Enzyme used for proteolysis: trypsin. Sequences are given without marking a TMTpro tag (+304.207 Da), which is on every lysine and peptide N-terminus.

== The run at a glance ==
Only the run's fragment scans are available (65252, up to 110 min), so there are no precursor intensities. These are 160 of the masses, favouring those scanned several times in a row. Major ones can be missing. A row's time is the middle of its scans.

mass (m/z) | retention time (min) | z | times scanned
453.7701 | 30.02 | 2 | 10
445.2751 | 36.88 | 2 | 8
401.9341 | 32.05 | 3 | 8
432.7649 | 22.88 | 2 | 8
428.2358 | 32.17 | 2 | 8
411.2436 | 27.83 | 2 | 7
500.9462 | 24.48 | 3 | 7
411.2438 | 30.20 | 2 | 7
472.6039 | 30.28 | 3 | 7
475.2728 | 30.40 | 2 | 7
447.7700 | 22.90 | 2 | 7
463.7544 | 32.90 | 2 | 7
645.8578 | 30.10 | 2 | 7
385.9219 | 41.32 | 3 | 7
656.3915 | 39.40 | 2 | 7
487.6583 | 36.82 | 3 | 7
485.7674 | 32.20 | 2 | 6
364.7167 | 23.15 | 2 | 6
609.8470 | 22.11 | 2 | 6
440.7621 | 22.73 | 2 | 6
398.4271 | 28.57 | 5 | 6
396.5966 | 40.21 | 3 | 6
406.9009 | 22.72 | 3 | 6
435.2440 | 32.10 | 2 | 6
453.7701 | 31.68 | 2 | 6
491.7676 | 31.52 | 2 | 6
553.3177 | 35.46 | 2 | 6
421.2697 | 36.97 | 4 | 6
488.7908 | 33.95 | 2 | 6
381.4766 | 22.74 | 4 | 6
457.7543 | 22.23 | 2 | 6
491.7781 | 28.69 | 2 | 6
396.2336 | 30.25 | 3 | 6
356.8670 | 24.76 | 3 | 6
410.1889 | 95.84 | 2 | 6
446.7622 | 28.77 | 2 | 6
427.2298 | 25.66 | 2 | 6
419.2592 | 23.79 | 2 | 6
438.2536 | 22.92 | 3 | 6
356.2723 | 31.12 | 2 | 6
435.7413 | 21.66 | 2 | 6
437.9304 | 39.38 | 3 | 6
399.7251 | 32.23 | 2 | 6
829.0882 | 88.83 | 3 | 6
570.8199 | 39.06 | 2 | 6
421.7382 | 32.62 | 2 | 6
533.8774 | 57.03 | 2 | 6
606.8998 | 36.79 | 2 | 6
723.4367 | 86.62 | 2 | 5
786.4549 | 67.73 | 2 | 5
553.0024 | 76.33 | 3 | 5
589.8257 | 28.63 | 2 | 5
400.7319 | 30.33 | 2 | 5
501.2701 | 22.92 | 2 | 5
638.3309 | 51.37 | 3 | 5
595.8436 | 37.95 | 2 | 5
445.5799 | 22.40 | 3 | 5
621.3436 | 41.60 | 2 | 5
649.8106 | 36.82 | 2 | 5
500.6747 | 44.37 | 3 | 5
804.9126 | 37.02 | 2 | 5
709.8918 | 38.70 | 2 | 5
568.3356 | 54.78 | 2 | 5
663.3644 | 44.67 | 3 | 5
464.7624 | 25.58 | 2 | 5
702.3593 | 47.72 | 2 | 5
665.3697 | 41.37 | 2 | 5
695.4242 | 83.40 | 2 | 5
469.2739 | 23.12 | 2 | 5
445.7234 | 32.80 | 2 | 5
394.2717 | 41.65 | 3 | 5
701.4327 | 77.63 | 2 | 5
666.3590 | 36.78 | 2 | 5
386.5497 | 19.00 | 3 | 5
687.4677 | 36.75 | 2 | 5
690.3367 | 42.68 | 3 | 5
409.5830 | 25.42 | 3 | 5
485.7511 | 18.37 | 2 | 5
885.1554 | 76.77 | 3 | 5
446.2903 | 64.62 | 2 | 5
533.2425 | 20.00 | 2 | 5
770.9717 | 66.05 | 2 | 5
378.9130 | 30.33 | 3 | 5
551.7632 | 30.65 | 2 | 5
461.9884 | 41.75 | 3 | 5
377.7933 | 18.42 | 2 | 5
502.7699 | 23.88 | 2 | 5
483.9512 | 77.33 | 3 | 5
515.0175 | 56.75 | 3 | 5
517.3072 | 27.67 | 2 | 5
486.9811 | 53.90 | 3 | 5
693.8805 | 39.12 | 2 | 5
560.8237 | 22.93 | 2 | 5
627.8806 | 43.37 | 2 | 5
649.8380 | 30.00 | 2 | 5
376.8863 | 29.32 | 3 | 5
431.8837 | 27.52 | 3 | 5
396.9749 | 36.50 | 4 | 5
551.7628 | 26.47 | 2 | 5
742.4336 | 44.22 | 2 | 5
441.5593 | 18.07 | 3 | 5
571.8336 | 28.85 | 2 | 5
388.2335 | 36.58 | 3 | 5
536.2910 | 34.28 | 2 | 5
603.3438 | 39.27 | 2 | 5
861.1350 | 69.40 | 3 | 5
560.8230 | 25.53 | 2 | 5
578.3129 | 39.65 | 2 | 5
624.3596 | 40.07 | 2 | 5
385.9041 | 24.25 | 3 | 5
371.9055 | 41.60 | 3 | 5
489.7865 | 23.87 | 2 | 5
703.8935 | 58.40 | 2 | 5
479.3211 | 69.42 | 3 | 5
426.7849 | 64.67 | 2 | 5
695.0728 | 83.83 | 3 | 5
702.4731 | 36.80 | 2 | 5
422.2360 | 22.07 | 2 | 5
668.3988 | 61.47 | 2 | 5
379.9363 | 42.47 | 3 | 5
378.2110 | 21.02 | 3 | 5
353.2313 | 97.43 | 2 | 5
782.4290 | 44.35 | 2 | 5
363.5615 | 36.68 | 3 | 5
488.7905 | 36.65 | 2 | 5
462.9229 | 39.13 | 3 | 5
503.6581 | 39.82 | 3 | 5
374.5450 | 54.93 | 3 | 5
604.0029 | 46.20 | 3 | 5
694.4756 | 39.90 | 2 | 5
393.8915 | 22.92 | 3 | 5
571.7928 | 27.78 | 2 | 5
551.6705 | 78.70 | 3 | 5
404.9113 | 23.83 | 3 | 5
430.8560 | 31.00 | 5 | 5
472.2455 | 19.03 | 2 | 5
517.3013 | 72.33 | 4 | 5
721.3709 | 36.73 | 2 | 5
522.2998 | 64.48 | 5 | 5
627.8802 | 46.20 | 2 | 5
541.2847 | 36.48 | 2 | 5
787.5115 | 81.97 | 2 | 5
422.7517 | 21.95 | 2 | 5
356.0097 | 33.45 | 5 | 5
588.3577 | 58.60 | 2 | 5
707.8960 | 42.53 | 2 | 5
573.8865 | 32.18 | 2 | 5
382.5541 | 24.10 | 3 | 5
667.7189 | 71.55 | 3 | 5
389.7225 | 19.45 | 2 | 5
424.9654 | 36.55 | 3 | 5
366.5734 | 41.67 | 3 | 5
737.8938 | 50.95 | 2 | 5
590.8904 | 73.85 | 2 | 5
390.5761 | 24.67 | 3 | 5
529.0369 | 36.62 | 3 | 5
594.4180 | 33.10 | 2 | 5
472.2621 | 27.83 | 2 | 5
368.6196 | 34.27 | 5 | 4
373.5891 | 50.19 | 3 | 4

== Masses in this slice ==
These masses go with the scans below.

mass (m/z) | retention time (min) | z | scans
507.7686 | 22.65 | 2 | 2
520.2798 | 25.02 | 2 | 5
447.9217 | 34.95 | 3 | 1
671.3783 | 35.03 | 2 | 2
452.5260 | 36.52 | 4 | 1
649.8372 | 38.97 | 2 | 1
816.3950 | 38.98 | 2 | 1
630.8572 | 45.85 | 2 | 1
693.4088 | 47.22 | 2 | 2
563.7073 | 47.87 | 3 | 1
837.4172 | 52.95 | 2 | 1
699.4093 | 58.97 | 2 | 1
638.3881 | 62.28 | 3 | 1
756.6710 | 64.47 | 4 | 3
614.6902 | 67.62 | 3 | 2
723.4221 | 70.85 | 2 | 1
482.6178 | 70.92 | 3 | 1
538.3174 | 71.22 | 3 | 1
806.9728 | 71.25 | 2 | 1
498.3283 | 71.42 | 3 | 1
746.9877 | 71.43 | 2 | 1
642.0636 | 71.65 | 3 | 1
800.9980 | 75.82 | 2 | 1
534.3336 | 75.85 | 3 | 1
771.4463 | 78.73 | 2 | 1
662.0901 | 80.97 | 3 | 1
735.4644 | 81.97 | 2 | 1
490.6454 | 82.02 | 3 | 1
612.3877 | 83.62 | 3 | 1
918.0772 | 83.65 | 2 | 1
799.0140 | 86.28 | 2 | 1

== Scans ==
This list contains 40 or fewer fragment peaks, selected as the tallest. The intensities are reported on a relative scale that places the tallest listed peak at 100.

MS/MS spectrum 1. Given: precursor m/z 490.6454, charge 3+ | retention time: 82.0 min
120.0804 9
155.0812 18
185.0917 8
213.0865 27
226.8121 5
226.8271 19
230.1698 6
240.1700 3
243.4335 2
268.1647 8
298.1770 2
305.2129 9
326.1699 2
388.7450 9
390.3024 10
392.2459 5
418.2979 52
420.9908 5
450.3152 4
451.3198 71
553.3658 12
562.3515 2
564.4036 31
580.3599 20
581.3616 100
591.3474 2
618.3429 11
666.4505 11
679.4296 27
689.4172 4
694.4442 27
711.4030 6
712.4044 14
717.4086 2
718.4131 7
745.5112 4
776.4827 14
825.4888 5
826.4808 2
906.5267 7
Candidates:
1. LYLPDIK: 99%
Identified fragments: y1 (451.3198), y2 (564.4036), y3 (679.4296), y4 (776.4827), y4^2 (388.7450), b1 (418.2979), b2 (581.3616), b3 (694.4442), b5 (906.5267), a1 (390.3024), a2 (553.3658), a3 (666.4505), int. PD-28 (185.0917), int. PD (213.0865), int. LPD (326.1699), whole tag (305.2129)

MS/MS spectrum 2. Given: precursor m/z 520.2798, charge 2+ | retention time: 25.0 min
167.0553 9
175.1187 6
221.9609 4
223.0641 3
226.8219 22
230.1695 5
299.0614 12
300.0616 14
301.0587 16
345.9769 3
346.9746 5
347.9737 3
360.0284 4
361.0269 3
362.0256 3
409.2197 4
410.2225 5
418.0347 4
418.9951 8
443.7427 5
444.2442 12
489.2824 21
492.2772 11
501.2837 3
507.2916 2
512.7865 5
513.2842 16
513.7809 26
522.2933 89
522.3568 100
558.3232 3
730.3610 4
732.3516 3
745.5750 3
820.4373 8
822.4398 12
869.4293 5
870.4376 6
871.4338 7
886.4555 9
Candidates: unassigned

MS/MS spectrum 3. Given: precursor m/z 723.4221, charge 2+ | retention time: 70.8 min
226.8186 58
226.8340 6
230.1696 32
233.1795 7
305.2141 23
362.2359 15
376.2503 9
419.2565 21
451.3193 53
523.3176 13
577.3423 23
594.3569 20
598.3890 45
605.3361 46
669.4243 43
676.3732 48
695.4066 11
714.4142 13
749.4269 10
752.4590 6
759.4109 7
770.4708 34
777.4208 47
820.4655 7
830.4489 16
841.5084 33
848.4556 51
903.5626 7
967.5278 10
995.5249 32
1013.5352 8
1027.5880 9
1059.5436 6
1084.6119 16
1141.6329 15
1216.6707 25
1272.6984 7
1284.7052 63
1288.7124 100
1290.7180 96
Candidates:
1. GGWATAFK: 99%
Identified fragments: y1 (451.3193), y2 (598.3890), y3 (669.4243), y4 (770.4708), y5 (841.5084), y6 (1027.5880), y7 (1084.6119), b1 (362.2359), b2 (419.2565), b3 (605.3361), b4 (676.3732), b5 (777.4208), b6 (848.4556), b7 (995.5249), y4-18 (752.4590), b5-18 (759.4109), b6-18 (830.4489), a3 (577.3423), a5 (749.4269), a6 (820.4655), a7 (967.5278), p-18^2 (714.4142), whole tag (305.2141)

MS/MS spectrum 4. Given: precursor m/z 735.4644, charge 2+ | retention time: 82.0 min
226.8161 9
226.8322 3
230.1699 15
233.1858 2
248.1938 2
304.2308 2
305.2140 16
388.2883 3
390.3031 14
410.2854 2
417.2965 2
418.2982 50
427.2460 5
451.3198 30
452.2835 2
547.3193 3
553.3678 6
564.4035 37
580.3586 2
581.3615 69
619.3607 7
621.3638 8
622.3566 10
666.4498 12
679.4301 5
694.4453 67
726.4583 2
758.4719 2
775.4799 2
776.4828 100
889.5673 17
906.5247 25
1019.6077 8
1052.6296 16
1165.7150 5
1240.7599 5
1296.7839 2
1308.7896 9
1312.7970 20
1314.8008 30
The same neutral mass as scan 1, in a different charge state and at about the same time. Recurring here: scan 1's b1, b2, b3, b5, y1, y2, y3 and y4.
Candidates:
1. LYLPDIK: 99%
Identified fragments: y1 (451.3198), y2 (564.4035), y3 (679.4301), y4 (776.4828), y5 (889.5673), y6 (1052.6296), b1 (418.2982), b2 (581.3615), b3 (694.4453), b5 (906.5247), b6 (1019.6077), y4-18 (758.4719), a1 (390.3031), a2 (553.3678), a3 (666.4498), p-18^2 (726.4583), whole tag (305.2140)

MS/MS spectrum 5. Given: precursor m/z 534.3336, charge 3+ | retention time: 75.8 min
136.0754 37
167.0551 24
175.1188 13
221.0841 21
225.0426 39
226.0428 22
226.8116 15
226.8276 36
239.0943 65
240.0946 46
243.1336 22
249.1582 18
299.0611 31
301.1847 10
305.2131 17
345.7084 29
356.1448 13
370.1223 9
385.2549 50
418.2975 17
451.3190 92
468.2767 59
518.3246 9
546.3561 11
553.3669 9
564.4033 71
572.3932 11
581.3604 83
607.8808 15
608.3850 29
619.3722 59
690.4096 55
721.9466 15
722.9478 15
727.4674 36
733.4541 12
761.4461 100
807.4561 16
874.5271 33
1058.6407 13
Candidates:
1. LSNAALYLK: 99%
Identified fragments: y1 (451.3190), y2 (564.4033), y3 (727.4674), b1 (418.2975), b3 (619.3722), b4 (690.4096), b5 (761.4461), b6 (874.5271), a5 (733.4541), imm. Y (136.0754), whole tag (305.2131)

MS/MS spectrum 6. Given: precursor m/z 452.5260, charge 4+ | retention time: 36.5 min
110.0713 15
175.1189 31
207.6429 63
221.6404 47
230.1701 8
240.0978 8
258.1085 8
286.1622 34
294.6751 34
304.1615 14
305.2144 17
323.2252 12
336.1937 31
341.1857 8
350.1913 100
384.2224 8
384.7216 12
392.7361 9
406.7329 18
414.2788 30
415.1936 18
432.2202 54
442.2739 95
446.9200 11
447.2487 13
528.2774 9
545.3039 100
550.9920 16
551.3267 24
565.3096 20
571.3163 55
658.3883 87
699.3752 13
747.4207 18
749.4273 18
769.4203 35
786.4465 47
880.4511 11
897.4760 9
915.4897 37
Candidates:
1. HQELGFKAIR: 40%
2. HEQLGFKAIR: 5%
Identified fragments (best match): y1 (175.1189), b1 (442.2739), b1^2 (221.6404), b3 (699.3752), b3^2 (350.1913), b4^2 (406.7329), b3-18^2 (341.1857), a1 (414.2788), imm. H (110.0713), whole tag (305.2144)

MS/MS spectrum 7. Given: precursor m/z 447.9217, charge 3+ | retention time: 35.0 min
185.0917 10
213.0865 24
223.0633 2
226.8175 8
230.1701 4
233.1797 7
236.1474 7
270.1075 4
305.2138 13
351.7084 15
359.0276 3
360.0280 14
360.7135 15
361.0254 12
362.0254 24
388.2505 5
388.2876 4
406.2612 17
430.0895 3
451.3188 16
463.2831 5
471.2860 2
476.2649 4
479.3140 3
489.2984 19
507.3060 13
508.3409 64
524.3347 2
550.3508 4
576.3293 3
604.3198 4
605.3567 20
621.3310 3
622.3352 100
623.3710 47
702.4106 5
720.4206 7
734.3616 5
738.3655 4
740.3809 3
Candidates:
1. TTDPDGK: 99%
Identified fragments: y1 (451.3188), y2 (508.3409), y3 (623.3710), y4 (720.4206), y4^2 (360.7135), b1 (406.2612), b2 (507.3060), b3 (622.3352), y3-18 (605.3567), y4-18 (702.4106), y4-18^2 (351.7084), b2-18 (489.2984), b3-18 (604.3198), a2 (479.3140), int. DP-28 (185.0917), int. DP (213.0865), int. PDG (270.1075), whole tag (305.2138)

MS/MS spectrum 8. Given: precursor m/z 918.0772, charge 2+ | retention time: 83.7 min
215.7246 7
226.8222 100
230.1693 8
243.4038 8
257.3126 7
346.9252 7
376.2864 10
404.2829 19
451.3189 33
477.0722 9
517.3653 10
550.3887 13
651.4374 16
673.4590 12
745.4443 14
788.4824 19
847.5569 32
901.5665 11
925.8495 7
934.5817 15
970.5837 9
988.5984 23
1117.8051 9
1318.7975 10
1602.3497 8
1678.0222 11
Candidates:
1. VLGVDLSPVTVK: 99%
Identified fragments: y1 (451.3189), y2 (550.3887), y3 (651.4374), y5 (847.5569), y6 (934.5817), y10 (1318.7975), b1 (404.2829), b2 (517.3653), b4 (673.4590), b5 (788.4824), b6 (901.5665), b7 (988.5984), b7-18 (970.5837), a1 (376.2864)

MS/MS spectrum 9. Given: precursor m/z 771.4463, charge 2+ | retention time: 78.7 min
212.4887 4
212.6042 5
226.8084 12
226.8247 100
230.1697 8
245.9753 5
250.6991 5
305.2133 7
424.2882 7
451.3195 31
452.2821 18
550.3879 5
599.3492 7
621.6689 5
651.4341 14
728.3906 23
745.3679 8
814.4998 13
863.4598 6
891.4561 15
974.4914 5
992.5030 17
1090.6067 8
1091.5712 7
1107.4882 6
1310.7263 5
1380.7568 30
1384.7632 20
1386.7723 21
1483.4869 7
Candidates:
1. FFEYTVK: 99%
Identified fragments: y1 (451.3195), y2 (550.3879), y3 (651.4341), y4 (814.4998), y6 (1090.6067), b1 (452.2821), b2 (599.3492), b3 (728.3906), b4 (891.4561), b5 (992.5030), b6 (1091.5712), b5-18 (974.4914), a1 (424.2882), a4 (863.4598), whole tag (305.2133)

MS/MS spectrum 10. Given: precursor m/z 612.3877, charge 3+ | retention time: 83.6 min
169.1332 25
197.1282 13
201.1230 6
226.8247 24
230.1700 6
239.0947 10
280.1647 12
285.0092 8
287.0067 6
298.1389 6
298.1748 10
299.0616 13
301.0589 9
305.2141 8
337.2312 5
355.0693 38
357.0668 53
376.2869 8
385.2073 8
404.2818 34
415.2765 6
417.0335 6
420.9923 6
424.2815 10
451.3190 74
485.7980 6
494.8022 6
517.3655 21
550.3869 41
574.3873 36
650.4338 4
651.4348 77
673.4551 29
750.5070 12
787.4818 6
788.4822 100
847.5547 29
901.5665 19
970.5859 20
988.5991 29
The same neutral mass as scan 8, in a different charge state and at about the same time. Recurring here: scan 8's b4, b5, b6, b7, y1, y2, y3 and y5.
Candidates:
1. VLGVDLSPVTVK: 99%
Identified fragments: y1 (451.3190), y2 (550.3869), y3 (651.4348), y4 (750.5070), y5 (847.5547), y5^2 (424.2815), b1 (404.2818), b2 (517.3655), b3 (574.3873), b4 (673.4551), b5 (788.4822), b6 (901.5665), b7 (988.5991), y5-18^2 (415.2765), b7-18 (970.5859), a1 (376.2869), int. PV-28 (169.1332), int. PV (197.1282), int. LS (201.1230), int. LSP-18 (280.1647), int. LSP (298.1748), int. LGVD (385.2073), whole tag (305.2141)

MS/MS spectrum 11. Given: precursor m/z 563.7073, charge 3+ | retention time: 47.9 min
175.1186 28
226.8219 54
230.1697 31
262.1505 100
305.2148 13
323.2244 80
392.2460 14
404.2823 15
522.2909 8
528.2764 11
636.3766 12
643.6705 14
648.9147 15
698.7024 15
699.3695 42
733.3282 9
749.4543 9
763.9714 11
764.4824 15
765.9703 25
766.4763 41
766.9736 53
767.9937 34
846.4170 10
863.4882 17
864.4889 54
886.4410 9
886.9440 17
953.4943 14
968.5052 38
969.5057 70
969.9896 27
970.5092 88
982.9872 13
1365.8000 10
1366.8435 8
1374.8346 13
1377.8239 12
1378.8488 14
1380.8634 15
Candidates: no reliable match

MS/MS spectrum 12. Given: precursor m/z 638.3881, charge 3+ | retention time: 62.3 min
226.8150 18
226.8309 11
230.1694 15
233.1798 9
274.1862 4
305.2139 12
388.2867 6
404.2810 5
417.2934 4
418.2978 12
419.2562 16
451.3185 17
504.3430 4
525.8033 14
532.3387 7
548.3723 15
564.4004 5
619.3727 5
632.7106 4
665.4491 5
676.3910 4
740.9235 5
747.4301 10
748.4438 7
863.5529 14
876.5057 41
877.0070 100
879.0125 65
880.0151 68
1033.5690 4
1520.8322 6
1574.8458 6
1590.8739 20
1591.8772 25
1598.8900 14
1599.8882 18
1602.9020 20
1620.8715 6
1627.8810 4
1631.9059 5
Candidates:
1. NISGAFRPTTLK: 99%
Identified fragments: y1 (451.3185), y2 (564.4004), y3 (665.4491), y5 (863.5529), b1 (419.2562), b2 (532.3387), b3 (619.3727), b4 (676.3910), b5 (747.4301), b7^2 (525.8033), b7-17 (1033.5690), a2 (504.3430), p-17^3 (632.7106), whole tag (305.2139)

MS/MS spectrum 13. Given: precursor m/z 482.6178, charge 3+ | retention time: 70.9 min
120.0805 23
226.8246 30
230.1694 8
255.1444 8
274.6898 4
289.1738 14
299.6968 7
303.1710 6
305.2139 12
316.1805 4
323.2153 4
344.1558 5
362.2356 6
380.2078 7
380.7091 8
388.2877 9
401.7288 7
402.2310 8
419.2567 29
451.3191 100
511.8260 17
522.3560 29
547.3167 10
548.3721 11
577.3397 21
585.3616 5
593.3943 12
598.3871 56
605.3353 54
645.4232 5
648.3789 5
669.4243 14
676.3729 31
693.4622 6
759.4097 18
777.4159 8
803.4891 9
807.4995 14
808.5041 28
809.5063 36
The same neutral mass as scan 3, at another charge and at about the same time. Recurring here: that scan's b1, b2, b3, b4, b5, y1, y2 and y3.
Candidates:
1. GGWATAFK: 99%
Identified fragments: y1 (451.3191), y2 (598.3871), y2^2 (299.6968), y3 (669.4243), b1 (362.2356), b2 (419.2567), b3 (605.3353), b4 (676.3729), b5 (777.4159), b5-18 (759.4097), a3 (577.3397), a4 (648.3789), imm. F (120.0805), whole tag (305.2139)

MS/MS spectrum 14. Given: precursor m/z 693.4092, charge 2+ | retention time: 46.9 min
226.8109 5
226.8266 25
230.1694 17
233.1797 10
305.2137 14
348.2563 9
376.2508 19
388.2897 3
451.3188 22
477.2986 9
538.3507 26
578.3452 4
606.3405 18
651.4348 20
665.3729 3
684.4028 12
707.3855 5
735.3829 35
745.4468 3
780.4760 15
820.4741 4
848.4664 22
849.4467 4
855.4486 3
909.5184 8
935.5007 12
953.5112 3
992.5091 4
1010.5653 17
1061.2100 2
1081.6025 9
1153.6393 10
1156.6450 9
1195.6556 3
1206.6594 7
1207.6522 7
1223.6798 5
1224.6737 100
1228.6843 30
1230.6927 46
Candidates:
1. ATEELSK: 99%
Identified fragments: y1 (451.3188), y2 (538.3507), y3 (651.4348), y4 (780.4760), y5 (909.5184), y6 (1010.5653), b1 (376.2508), b2 (477.2986), b3 (606.3405), b4 (735.3829), b5 (848.4664), b6 (935.5007), a1 (348.2563), a3 (578.3452), a4 (707.3855), a5 (820.4741), p-18^2 (684.4028), whole tag (305.2137)

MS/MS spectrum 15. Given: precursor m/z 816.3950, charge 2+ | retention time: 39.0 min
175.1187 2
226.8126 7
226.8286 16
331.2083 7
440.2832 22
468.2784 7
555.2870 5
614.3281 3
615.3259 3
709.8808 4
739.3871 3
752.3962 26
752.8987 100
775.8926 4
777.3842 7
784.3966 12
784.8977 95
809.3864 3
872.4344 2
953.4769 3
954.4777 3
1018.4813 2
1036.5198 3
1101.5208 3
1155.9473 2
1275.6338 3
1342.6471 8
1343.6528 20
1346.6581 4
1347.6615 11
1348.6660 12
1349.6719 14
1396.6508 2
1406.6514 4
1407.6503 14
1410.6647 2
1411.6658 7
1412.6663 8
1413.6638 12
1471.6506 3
Candidates:
1. YM[Oxidation]ANAM[Oxidation]GPEGVR: 90%
Identified fragments: y1 (175.1187), y3 (331.2083), y6 (614.3281), b1 (468.2784), b6 (1018.4813), y10-64 (953.4769), a1 (440.2832), p-64^2 (784.3966), y10-64 isotope (954.4777)

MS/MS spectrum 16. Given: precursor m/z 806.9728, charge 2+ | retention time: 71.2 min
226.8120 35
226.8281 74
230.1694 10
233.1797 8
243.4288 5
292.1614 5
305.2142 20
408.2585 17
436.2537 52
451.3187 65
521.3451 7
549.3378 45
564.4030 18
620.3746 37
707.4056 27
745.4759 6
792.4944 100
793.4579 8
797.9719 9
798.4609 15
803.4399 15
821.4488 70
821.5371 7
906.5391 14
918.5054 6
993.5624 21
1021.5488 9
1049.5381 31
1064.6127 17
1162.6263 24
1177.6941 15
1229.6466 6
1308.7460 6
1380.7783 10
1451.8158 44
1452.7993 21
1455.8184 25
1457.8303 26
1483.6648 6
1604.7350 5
Candidates:
1. MLASNPMIK: 99%
Identified fragments: y1 (451.3187), y2 (564.4030), y4 (792.4944), y5 (906.5391), y6 (993.5624), y7 (1064.6127), y8 (1177.6941), b1 (436.2537), b2 (549.3378), b3 (620.3746), b4 (707.4056), b5 (821.4488), b6 (918.5054), b7 (1049.5381), b8 (1162.6263), b5-18 (803.4399), a1 (408.2585), a2 (521.3451), a5 (793.4579), a7 (1021.5488), p-18^2 (797.9719), p-17^2 (798.4609), whole tag (305.2142)

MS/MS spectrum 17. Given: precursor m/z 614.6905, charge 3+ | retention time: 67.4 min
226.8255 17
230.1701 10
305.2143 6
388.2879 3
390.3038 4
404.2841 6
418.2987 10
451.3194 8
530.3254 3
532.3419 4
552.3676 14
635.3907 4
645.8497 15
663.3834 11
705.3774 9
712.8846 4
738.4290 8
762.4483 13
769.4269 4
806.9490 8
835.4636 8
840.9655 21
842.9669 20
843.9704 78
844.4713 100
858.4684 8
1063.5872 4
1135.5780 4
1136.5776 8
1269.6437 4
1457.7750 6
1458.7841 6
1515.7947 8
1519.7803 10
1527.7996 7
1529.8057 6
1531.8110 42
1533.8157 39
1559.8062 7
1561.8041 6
Candidates:
1. LGGMVWRADTK: 99%
Identified fragments: y1 (451.3194), y2 (552.3676), y4 (738.4290), y10^2 (712.8846), b1 (418.2987), b3 (532.3419), b4 (663.3834), b5 (762.4483), b9^2 (645.8497), y6-17 (1063.5872), a1 (390.3038), a4 (635.3907), whole tag (305.2143)

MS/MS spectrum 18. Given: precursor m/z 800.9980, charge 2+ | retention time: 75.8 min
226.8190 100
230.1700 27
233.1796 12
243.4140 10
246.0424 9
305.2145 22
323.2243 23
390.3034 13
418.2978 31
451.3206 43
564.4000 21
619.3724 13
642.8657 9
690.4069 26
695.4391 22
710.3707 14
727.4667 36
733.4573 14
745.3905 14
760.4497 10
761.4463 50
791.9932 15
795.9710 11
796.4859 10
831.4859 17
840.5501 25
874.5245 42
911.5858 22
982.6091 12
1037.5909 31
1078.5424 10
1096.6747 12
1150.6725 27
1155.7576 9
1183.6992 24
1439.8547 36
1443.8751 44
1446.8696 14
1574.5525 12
The same neutral mass as scan 5, at another charge and at about the same time. Recurring here: that scan's b1, b3, b4, b5, b6, y1, y2 and y3.
Candidates:
1. LSNAALYLK: 99%
Identified fragments: y1 (451.3206), y2 (564.4000), y3 (727.4667), y4 (840.5501), y5 (911.5858), y7 (1096.6747), y8 (1183.6992), b1 (418.2978), b3 (619.3724), b4 (690.4069), b5 (761.4463), b6 (874.5245), b7 (1037.5909), b8 (1150.6725), a1 (390.3034), p-18^2 (791.9932), whole tag (305.2145)

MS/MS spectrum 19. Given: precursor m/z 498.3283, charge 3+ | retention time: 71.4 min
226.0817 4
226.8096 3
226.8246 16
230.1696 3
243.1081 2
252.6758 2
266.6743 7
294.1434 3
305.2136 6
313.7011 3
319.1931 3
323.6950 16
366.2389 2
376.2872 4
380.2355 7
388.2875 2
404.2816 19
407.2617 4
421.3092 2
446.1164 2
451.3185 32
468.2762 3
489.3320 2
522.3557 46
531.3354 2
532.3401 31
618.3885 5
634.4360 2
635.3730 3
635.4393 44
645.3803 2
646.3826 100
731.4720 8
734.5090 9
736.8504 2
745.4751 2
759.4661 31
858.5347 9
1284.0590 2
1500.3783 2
Candidates:
1. VQNLVLAK: 99%
Identified fragments: y1 (451.3185), y2 (522.3557), y3 (635.4393), y4 (734.5090), b1 (404.2816), b2 (532.3401), b3 (646.3826), b4 (759.4661), b5 (858.5347), a1 (376.2872), a3 (618.3885), a4 (731.4720), int. QN (243.1081), whole tag (305.2136)

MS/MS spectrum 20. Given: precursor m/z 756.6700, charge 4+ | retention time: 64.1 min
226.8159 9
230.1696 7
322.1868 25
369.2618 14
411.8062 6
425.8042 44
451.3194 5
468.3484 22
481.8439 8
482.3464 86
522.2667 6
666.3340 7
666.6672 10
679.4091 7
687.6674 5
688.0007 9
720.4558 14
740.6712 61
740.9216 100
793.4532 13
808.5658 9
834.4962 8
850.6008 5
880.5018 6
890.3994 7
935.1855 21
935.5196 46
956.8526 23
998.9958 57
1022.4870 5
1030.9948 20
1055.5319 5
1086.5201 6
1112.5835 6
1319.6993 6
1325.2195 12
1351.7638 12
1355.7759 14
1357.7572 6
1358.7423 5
Candidates:
1. KLIPPSQTFPRPAPM[Oxidation]SEAEFR: 90%
Identified fragments: y2 (322.1868), y4 (522.2667), y18^2 (1030.9948), y18^3 (687.6674), b1^2 (369.2618), b2 (850.6008), b2^2 (425.8042), b3^2 (482.3464), y10-64 (1086.5201), y18-64^2 (998.9958), y18-17^2 (1022.4870), p-64^4 (740.6712), y18^3 isotope (688.0007), p-64^4 isotope (740.9216)
Probably mixed in: NFLNPTAK (2+, m/z 756.95): y1 (451.3194), b3 (679.4091), y4 (720.4558), b4 (793.4532), y5 (834.4962)

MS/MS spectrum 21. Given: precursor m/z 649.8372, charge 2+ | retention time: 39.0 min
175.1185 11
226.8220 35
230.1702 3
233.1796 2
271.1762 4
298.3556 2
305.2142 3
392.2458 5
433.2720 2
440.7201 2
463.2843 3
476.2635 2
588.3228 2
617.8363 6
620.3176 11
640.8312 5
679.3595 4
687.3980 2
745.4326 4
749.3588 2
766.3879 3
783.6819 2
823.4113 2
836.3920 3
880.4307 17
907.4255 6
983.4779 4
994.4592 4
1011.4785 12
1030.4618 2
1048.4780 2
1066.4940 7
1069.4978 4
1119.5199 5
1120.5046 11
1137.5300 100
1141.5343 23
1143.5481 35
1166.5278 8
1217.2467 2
Candidates:
1. SASESGGMLR: 99%
Identified fragments: y1 (175.1185), y4 (476.2635), y6 (620.3176), y7 (749.3588), y8 (836.3920), y9 (907.4255), b1 (392.2458), b2 (463.2843), b4 (679.3595), b5 (766.3879), b6 (823.4113), b7 (880.4307), b8 (1011.4785), y2-17 (271.1762), a8 (983.4779), p-18^2 (640.8312), whole tag (305.2142)

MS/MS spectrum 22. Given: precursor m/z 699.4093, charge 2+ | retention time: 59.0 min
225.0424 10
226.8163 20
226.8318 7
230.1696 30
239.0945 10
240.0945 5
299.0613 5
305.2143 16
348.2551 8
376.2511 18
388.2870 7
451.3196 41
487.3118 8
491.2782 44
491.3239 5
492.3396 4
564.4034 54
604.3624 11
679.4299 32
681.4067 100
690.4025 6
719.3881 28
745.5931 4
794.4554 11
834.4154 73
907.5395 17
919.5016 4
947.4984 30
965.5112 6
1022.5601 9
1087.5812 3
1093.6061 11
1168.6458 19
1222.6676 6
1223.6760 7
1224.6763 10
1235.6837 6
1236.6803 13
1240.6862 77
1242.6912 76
Candidates:
1. ADLDDIK: 50%
2. ADIDDLK: 50%
Identified fragments (best match): y1 (451.3196), y2 (564.4034), y3 (679.4299), y4 (794.4554), y5 (907.5395), y6 (1022.5601), b1 (376.2511), b2 (491.2782), b3 (604.3624), b4 (719.3881), b5 (834.4154), b6 (947.4984), a1 (348.2551), a6 (919.5016), p-18^2 (690.4025), whole tag (305.2143)

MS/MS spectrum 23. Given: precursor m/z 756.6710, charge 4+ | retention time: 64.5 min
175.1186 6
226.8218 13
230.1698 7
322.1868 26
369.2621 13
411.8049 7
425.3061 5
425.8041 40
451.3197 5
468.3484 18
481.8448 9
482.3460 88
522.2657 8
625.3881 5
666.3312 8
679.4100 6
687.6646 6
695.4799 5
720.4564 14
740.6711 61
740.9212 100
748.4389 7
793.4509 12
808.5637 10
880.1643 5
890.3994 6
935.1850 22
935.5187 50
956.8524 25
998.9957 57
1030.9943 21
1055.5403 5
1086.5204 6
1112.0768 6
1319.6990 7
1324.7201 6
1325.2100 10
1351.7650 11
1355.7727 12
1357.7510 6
The same precursor as scan 20 and at about the same time. Shared peaks include that scan's b1^2, b2^2, b3^2, y2, y4, y18^2 and y18^3.
Candidates:
1. KLIPPSQTFPRPAPM[Oxidation]SEAEFR: 90%
Identified fragments: y1 (175.1186), y2 (322.1868), y4 (522.2657), y18^2 (1030.9943), y18^3 (687.6646), b1^2 (369.2621), b2^2 (425.8041), b3^2 (482.3460), b11^3 (625.3881), y10-64 (1086.5204), y18-64^2 (998.9957), p-64^4 (740.6711), p-64^4 isotope (740.9212)

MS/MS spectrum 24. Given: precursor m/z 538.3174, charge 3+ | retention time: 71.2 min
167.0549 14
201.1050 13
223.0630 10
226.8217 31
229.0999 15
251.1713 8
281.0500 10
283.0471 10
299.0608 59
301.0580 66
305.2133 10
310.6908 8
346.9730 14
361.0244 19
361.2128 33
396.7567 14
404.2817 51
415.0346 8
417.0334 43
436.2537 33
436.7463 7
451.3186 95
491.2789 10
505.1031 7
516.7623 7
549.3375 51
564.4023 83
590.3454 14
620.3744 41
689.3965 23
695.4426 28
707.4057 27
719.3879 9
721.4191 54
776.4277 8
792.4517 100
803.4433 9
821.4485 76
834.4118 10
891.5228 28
The same neutral mass as scan 16, at another charge and at about the same time. Recurring here: scan 16's b1, b2, b3, b4, b5, y1 and y2.
Candidates:
1. MLASNPMIK: 99%
Identified fragments: y1 (451.3186), y2 (564.4023), y3 (695.4426), b1 (436.2537), b2 (549.3375), b3 (620.3744), b4 (707.4057), b5 (821.4485), b4-18 (689.3965), b5-18 (803.4433), int. PM-28 (201.1050), int. PM (229.0999), whole tag (305.2133)

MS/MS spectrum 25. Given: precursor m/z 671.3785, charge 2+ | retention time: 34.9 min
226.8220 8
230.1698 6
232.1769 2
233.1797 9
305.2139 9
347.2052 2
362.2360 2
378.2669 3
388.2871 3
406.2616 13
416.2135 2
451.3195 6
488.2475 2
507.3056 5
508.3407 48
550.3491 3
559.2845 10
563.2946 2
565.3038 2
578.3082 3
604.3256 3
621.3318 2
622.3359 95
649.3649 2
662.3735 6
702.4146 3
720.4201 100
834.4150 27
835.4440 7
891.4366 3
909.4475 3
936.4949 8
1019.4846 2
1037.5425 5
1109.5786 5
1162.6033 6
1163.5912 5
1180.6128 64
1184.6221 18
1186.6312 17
Same neutral mass as scan 7, in a different charge state and at about the same time. Shared peaks include that scan's b1, b2, b3, y1, y2 and y4.
Candidates:
1. TTDPDGK: 98%
Identified fragments: y1 (451.3195), y2 (508.3407), y4 (720.4201), y5 (835.4440), y6 (936.4949), b1 (406.2616), b2 (507.3056), b3 (622.3359), b5 (834.4150), b6 (891.4366), y4-18 (702.4146), b3-18 (604.3256), a1 (378.2669), p-18^2 (662.3735), whole tag (305.2139)

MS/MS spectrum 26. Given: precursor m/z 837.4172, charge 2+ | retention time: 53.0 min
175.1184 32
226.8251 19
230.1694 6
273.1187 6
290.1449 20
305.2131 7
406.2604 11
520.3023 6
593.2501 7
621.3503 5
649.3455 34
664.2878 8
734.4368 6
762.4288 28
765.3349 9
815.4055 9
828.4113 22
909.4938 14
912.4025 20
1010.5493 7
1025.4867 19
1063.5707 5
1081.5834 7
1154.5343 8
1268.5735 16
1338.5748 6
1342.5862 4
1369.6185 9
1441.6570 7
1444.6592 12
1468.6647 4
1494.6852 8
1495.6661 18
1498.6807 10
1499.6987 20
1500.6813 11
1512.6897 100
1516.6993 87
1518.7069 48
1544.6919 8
Candidates:
1. TNEIFTASSEDR: 99%
Identified fragments: y1 (175.1184), y2 (290.1449), y5 (593.2501), y6 (664.2878), y7 (765.3349), y8 (912.4025), y9 (1025.4867), y10 (1154.5343), y11 (1268.5735), b1 (406.2604), b2 (520.3023), b3 (649.3455), b4 (762.4288), b5 (909.4938), b6 (1010.5493), b7 (1081.5834), y2-17 (273.1187), b7-18 (1063.5707), a3 (621.3503), a4 (734.4368), p-18^2 (828.4113), whole tag (305.2131)

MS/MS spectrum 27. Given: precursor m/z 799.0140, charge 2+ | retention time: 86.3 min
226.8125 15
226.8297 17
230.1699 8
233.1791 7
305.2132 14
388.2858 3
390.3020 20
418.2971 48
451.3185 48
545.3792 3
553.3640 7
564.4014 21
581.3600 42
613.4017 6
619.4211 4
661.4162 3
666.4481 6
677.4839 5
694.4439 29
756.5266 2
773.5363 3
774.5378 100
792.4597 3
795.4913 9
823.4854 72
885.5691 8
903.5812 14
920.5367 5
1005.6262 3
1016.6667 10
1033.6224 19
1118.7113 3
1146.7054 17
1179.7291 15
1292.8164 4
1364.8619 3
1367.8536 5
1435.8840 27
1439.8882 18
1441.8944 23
Candidates:
1. LYLEPLIK: 99%
Identified fragments: y1 (451.3185), y2 (564.4014), y3 (677.4839), y4 (774.5378), y5 (903.5812), y6 (1016.6667), y7 (1179.7291), b1 (418.2971), b2 (581.3600), b3 (694.4439), b4 (823.4854), b5 (920.5367), b6 (1033.6224), b7 (1146.7054), y4-18 (756.5266), y5-18 (885.5691), a1 (390.3020), a2 (553.3640), a3 (666.4481), a4 (795.4913), a6 (1005.6262), a7 (1118.7113), whole tag (305.2132)

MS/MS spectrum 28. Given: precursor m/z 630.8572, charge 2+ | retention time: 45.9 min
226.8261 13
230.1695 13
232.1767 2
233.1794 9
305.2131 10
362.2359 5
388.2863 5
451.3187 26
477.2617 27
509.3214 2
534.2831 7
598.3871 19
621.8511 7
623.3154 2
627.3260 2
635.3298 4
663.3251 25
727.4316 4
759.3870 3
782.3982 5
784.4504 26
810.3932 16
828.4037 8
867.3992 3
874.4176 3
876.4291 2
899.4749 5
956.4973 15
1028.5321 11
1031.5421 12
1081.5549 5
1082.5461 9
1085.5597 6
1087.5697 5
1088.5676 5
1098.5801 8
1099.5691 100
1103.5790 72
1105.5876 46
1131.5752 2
Candidates: no confident match

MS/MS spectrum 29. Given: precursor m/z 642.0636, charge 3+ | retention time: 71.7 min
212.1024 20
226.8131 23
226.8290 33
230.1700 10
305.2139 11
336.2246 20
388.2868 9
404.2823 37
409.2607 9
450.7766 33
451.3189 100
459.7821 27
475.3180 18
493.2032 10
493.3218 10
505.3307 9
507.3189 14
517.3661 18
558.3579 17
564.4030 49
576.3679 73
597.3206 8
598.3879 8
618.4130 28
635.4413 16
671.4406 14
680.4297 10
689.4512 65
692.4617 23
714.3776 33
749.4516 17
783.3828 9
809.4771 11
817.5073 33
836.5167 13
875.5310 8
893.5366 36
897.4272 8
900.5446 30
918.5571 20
Candidates:
1. VATIQTLGGSGALK: 99%
Identified fragments: y1 (451.3189), y2 (564.4030), y3 (635.4413), y4 (692.4617), y6 (836.5167), y7 (893.5366), b1 (404.2823), b2 (475.3180), b3 (576.3679), b4 (689.4512), b5 (817.5073), b6 (918.5571), y3-17 (618.4130), y7-18 (875.5310), b3-18 (558.3579), b4-18 (671.4406), b6-18 (900.5446), whole tag (305.2139)

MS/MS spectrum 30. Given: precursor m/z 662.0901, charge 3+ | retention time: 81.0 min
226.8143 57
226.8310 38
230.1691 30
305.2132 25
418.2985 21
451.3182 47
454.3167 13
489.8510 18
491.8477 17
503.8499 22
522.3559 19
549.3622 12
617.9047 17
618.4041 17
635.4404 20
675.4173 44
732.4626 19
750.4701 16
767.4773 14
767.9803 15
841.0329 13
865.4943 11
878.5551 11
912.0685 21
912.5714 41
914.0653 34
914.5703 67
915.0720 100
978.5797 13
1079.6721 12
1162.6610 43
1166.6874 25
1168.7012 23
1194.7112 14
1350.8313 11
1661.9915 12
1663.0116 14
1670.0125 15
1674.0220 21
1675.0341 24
Candidates:
1. LKGVLN[Deamidated]DLAK: 99%
Identified fragments: y1 (451.3182), y2 (522.3559), y3 (635.4404), y4 (750.4701), y5 (865.4943), y6 (978.5797), b1 (418.2985), b3^2 (454.3167), b4^2 (503.8499), b6^2 (617.9047), b7^2 (675.4173), b9^2 (767.4773), y4-18 (732.4626), whole tag (305.2132), b6^2 isotope (618.4041), b9^2 isotope (767.9803)

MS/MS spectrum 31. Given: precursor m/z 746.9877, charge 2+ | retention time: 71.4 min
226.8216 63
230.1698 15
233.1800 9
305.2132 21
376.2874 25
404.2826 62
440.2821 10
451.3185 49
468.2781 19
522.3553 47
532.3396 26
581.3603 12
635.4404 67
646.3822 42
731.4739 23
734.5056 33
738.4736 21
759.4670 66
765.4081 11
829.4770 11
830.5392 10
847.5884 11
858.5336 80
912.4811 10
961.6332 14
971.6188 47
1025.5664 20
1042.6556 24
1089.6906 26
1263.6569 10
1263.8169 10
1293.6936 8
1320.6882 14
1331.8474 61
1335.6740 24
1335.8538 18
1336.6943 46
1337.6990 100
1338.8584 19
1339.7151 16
The same neutral mass as scan 19, in a different charge state and at about the same time. Shared peaks include that scan's b2, b3, b4, b5, y1, y2, y3 and y4.
Candidates:
1. VQNLVLAK: 99%
Identified fragments: y1 (451.3185), y2 (522.3553), y3 (635.4404), y4 (734.5056), y5 (847.5884), y6 (961.6332), y7 (1089.6906), b1 (404.2826), b2 (532.3396), b3 (646.3822), b4 (759.4670), b5 (858.5336), b6 (971.6188), b7 (1042.6556), a1 (376.2874), a4 (731.4739), a5 (830.5392), p-17^2 (738.4736), int. NLVL (440.2821), whole tag (305.2132)

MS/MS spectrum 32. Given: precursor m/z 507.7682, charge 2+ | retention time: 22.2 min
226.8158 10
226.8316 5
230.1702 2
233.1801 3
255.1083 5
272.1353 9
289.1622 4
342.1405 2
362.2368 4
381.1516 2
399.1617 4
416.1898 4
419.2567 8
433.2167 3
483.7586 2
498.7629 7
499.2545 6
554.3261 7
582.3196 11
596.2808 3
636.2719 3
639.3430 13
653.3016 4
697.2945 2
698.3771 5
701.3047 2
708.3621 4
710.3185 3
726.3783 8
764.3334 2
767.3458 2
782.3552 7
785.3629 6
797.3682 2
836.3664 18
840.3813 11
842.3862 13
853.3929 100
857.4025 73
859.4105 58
Candidates:
1. GGYGSNR: 99%
Identified fragments: y2 (289.1622), y4 (433.2167), y5 (596.2808), y6 (653.3016), b1 (362.2368), b2 (419.2567), b3 (582.3196), b4 (639.3430), b5 (726.3783), y2-17 (272.1353), y4-17 (416.1898), y6-17 (636.2719), b5-18 (708.3621), a3 (554.3261), a5 (698.3771), p-18^2 (498.7629), p-17^2 (499.2545)

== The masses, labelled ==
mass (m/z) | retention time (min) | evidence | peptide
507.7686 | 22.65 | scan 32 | GGYGSNR
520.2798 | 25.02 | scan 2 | unknown
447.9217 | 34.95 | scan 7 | TTDPDGK
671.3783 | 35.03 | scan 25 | TTDPDGK
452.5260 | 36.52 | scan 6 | HQELGFKAIR (only a guess)
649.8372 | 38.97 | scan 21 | SASESGGMLR
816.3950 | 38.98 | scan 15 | YM[Oxidation]ANAM[Oxidation]GPEGVR
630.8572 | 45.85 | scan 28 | unknown
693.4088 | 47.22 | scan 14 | ATEELSK
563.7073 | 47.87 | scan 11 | unknown
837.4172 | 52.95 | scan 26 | TNEIFTASSEDR
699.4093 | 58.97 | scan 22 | ADLDDIK (I or L uncertain)
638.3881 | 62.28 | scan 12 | NISGAFRPTTLK
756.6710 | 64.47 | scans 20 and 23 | KLIPPSQTFPRPAPM[Oxidation]SEAEFR
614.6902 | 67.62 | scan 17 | LGGMVWRADTK
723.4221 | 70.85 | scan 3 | GGWATAFK
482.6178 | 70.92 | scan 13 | GGWATAFK
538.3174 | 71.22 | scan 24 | MLASNPMIK
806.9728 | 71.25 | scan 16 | MLASNPMIK
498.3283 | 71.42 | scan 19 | VQNLVLAK
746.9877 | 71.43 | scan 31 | VQNLVLAK
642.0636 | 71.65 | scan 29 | VATIQTLGGSGALK
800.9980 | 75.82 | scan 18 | LSNAALYLK
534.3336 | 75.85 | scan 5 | LSNAALYLK
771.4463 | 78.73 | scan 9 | FFEYTVK
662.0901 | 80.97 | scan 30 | LKGVLN[Deamidated]DLAK
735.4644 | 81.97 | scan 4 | LYLPDIK
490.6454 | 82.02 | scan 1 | LYLPDIK
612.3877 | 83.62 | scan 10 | VLGVDLSPVTVK
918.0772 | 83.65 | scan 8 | VLGVDLSPVTVK
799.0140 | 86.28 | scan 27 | LYLEPLIK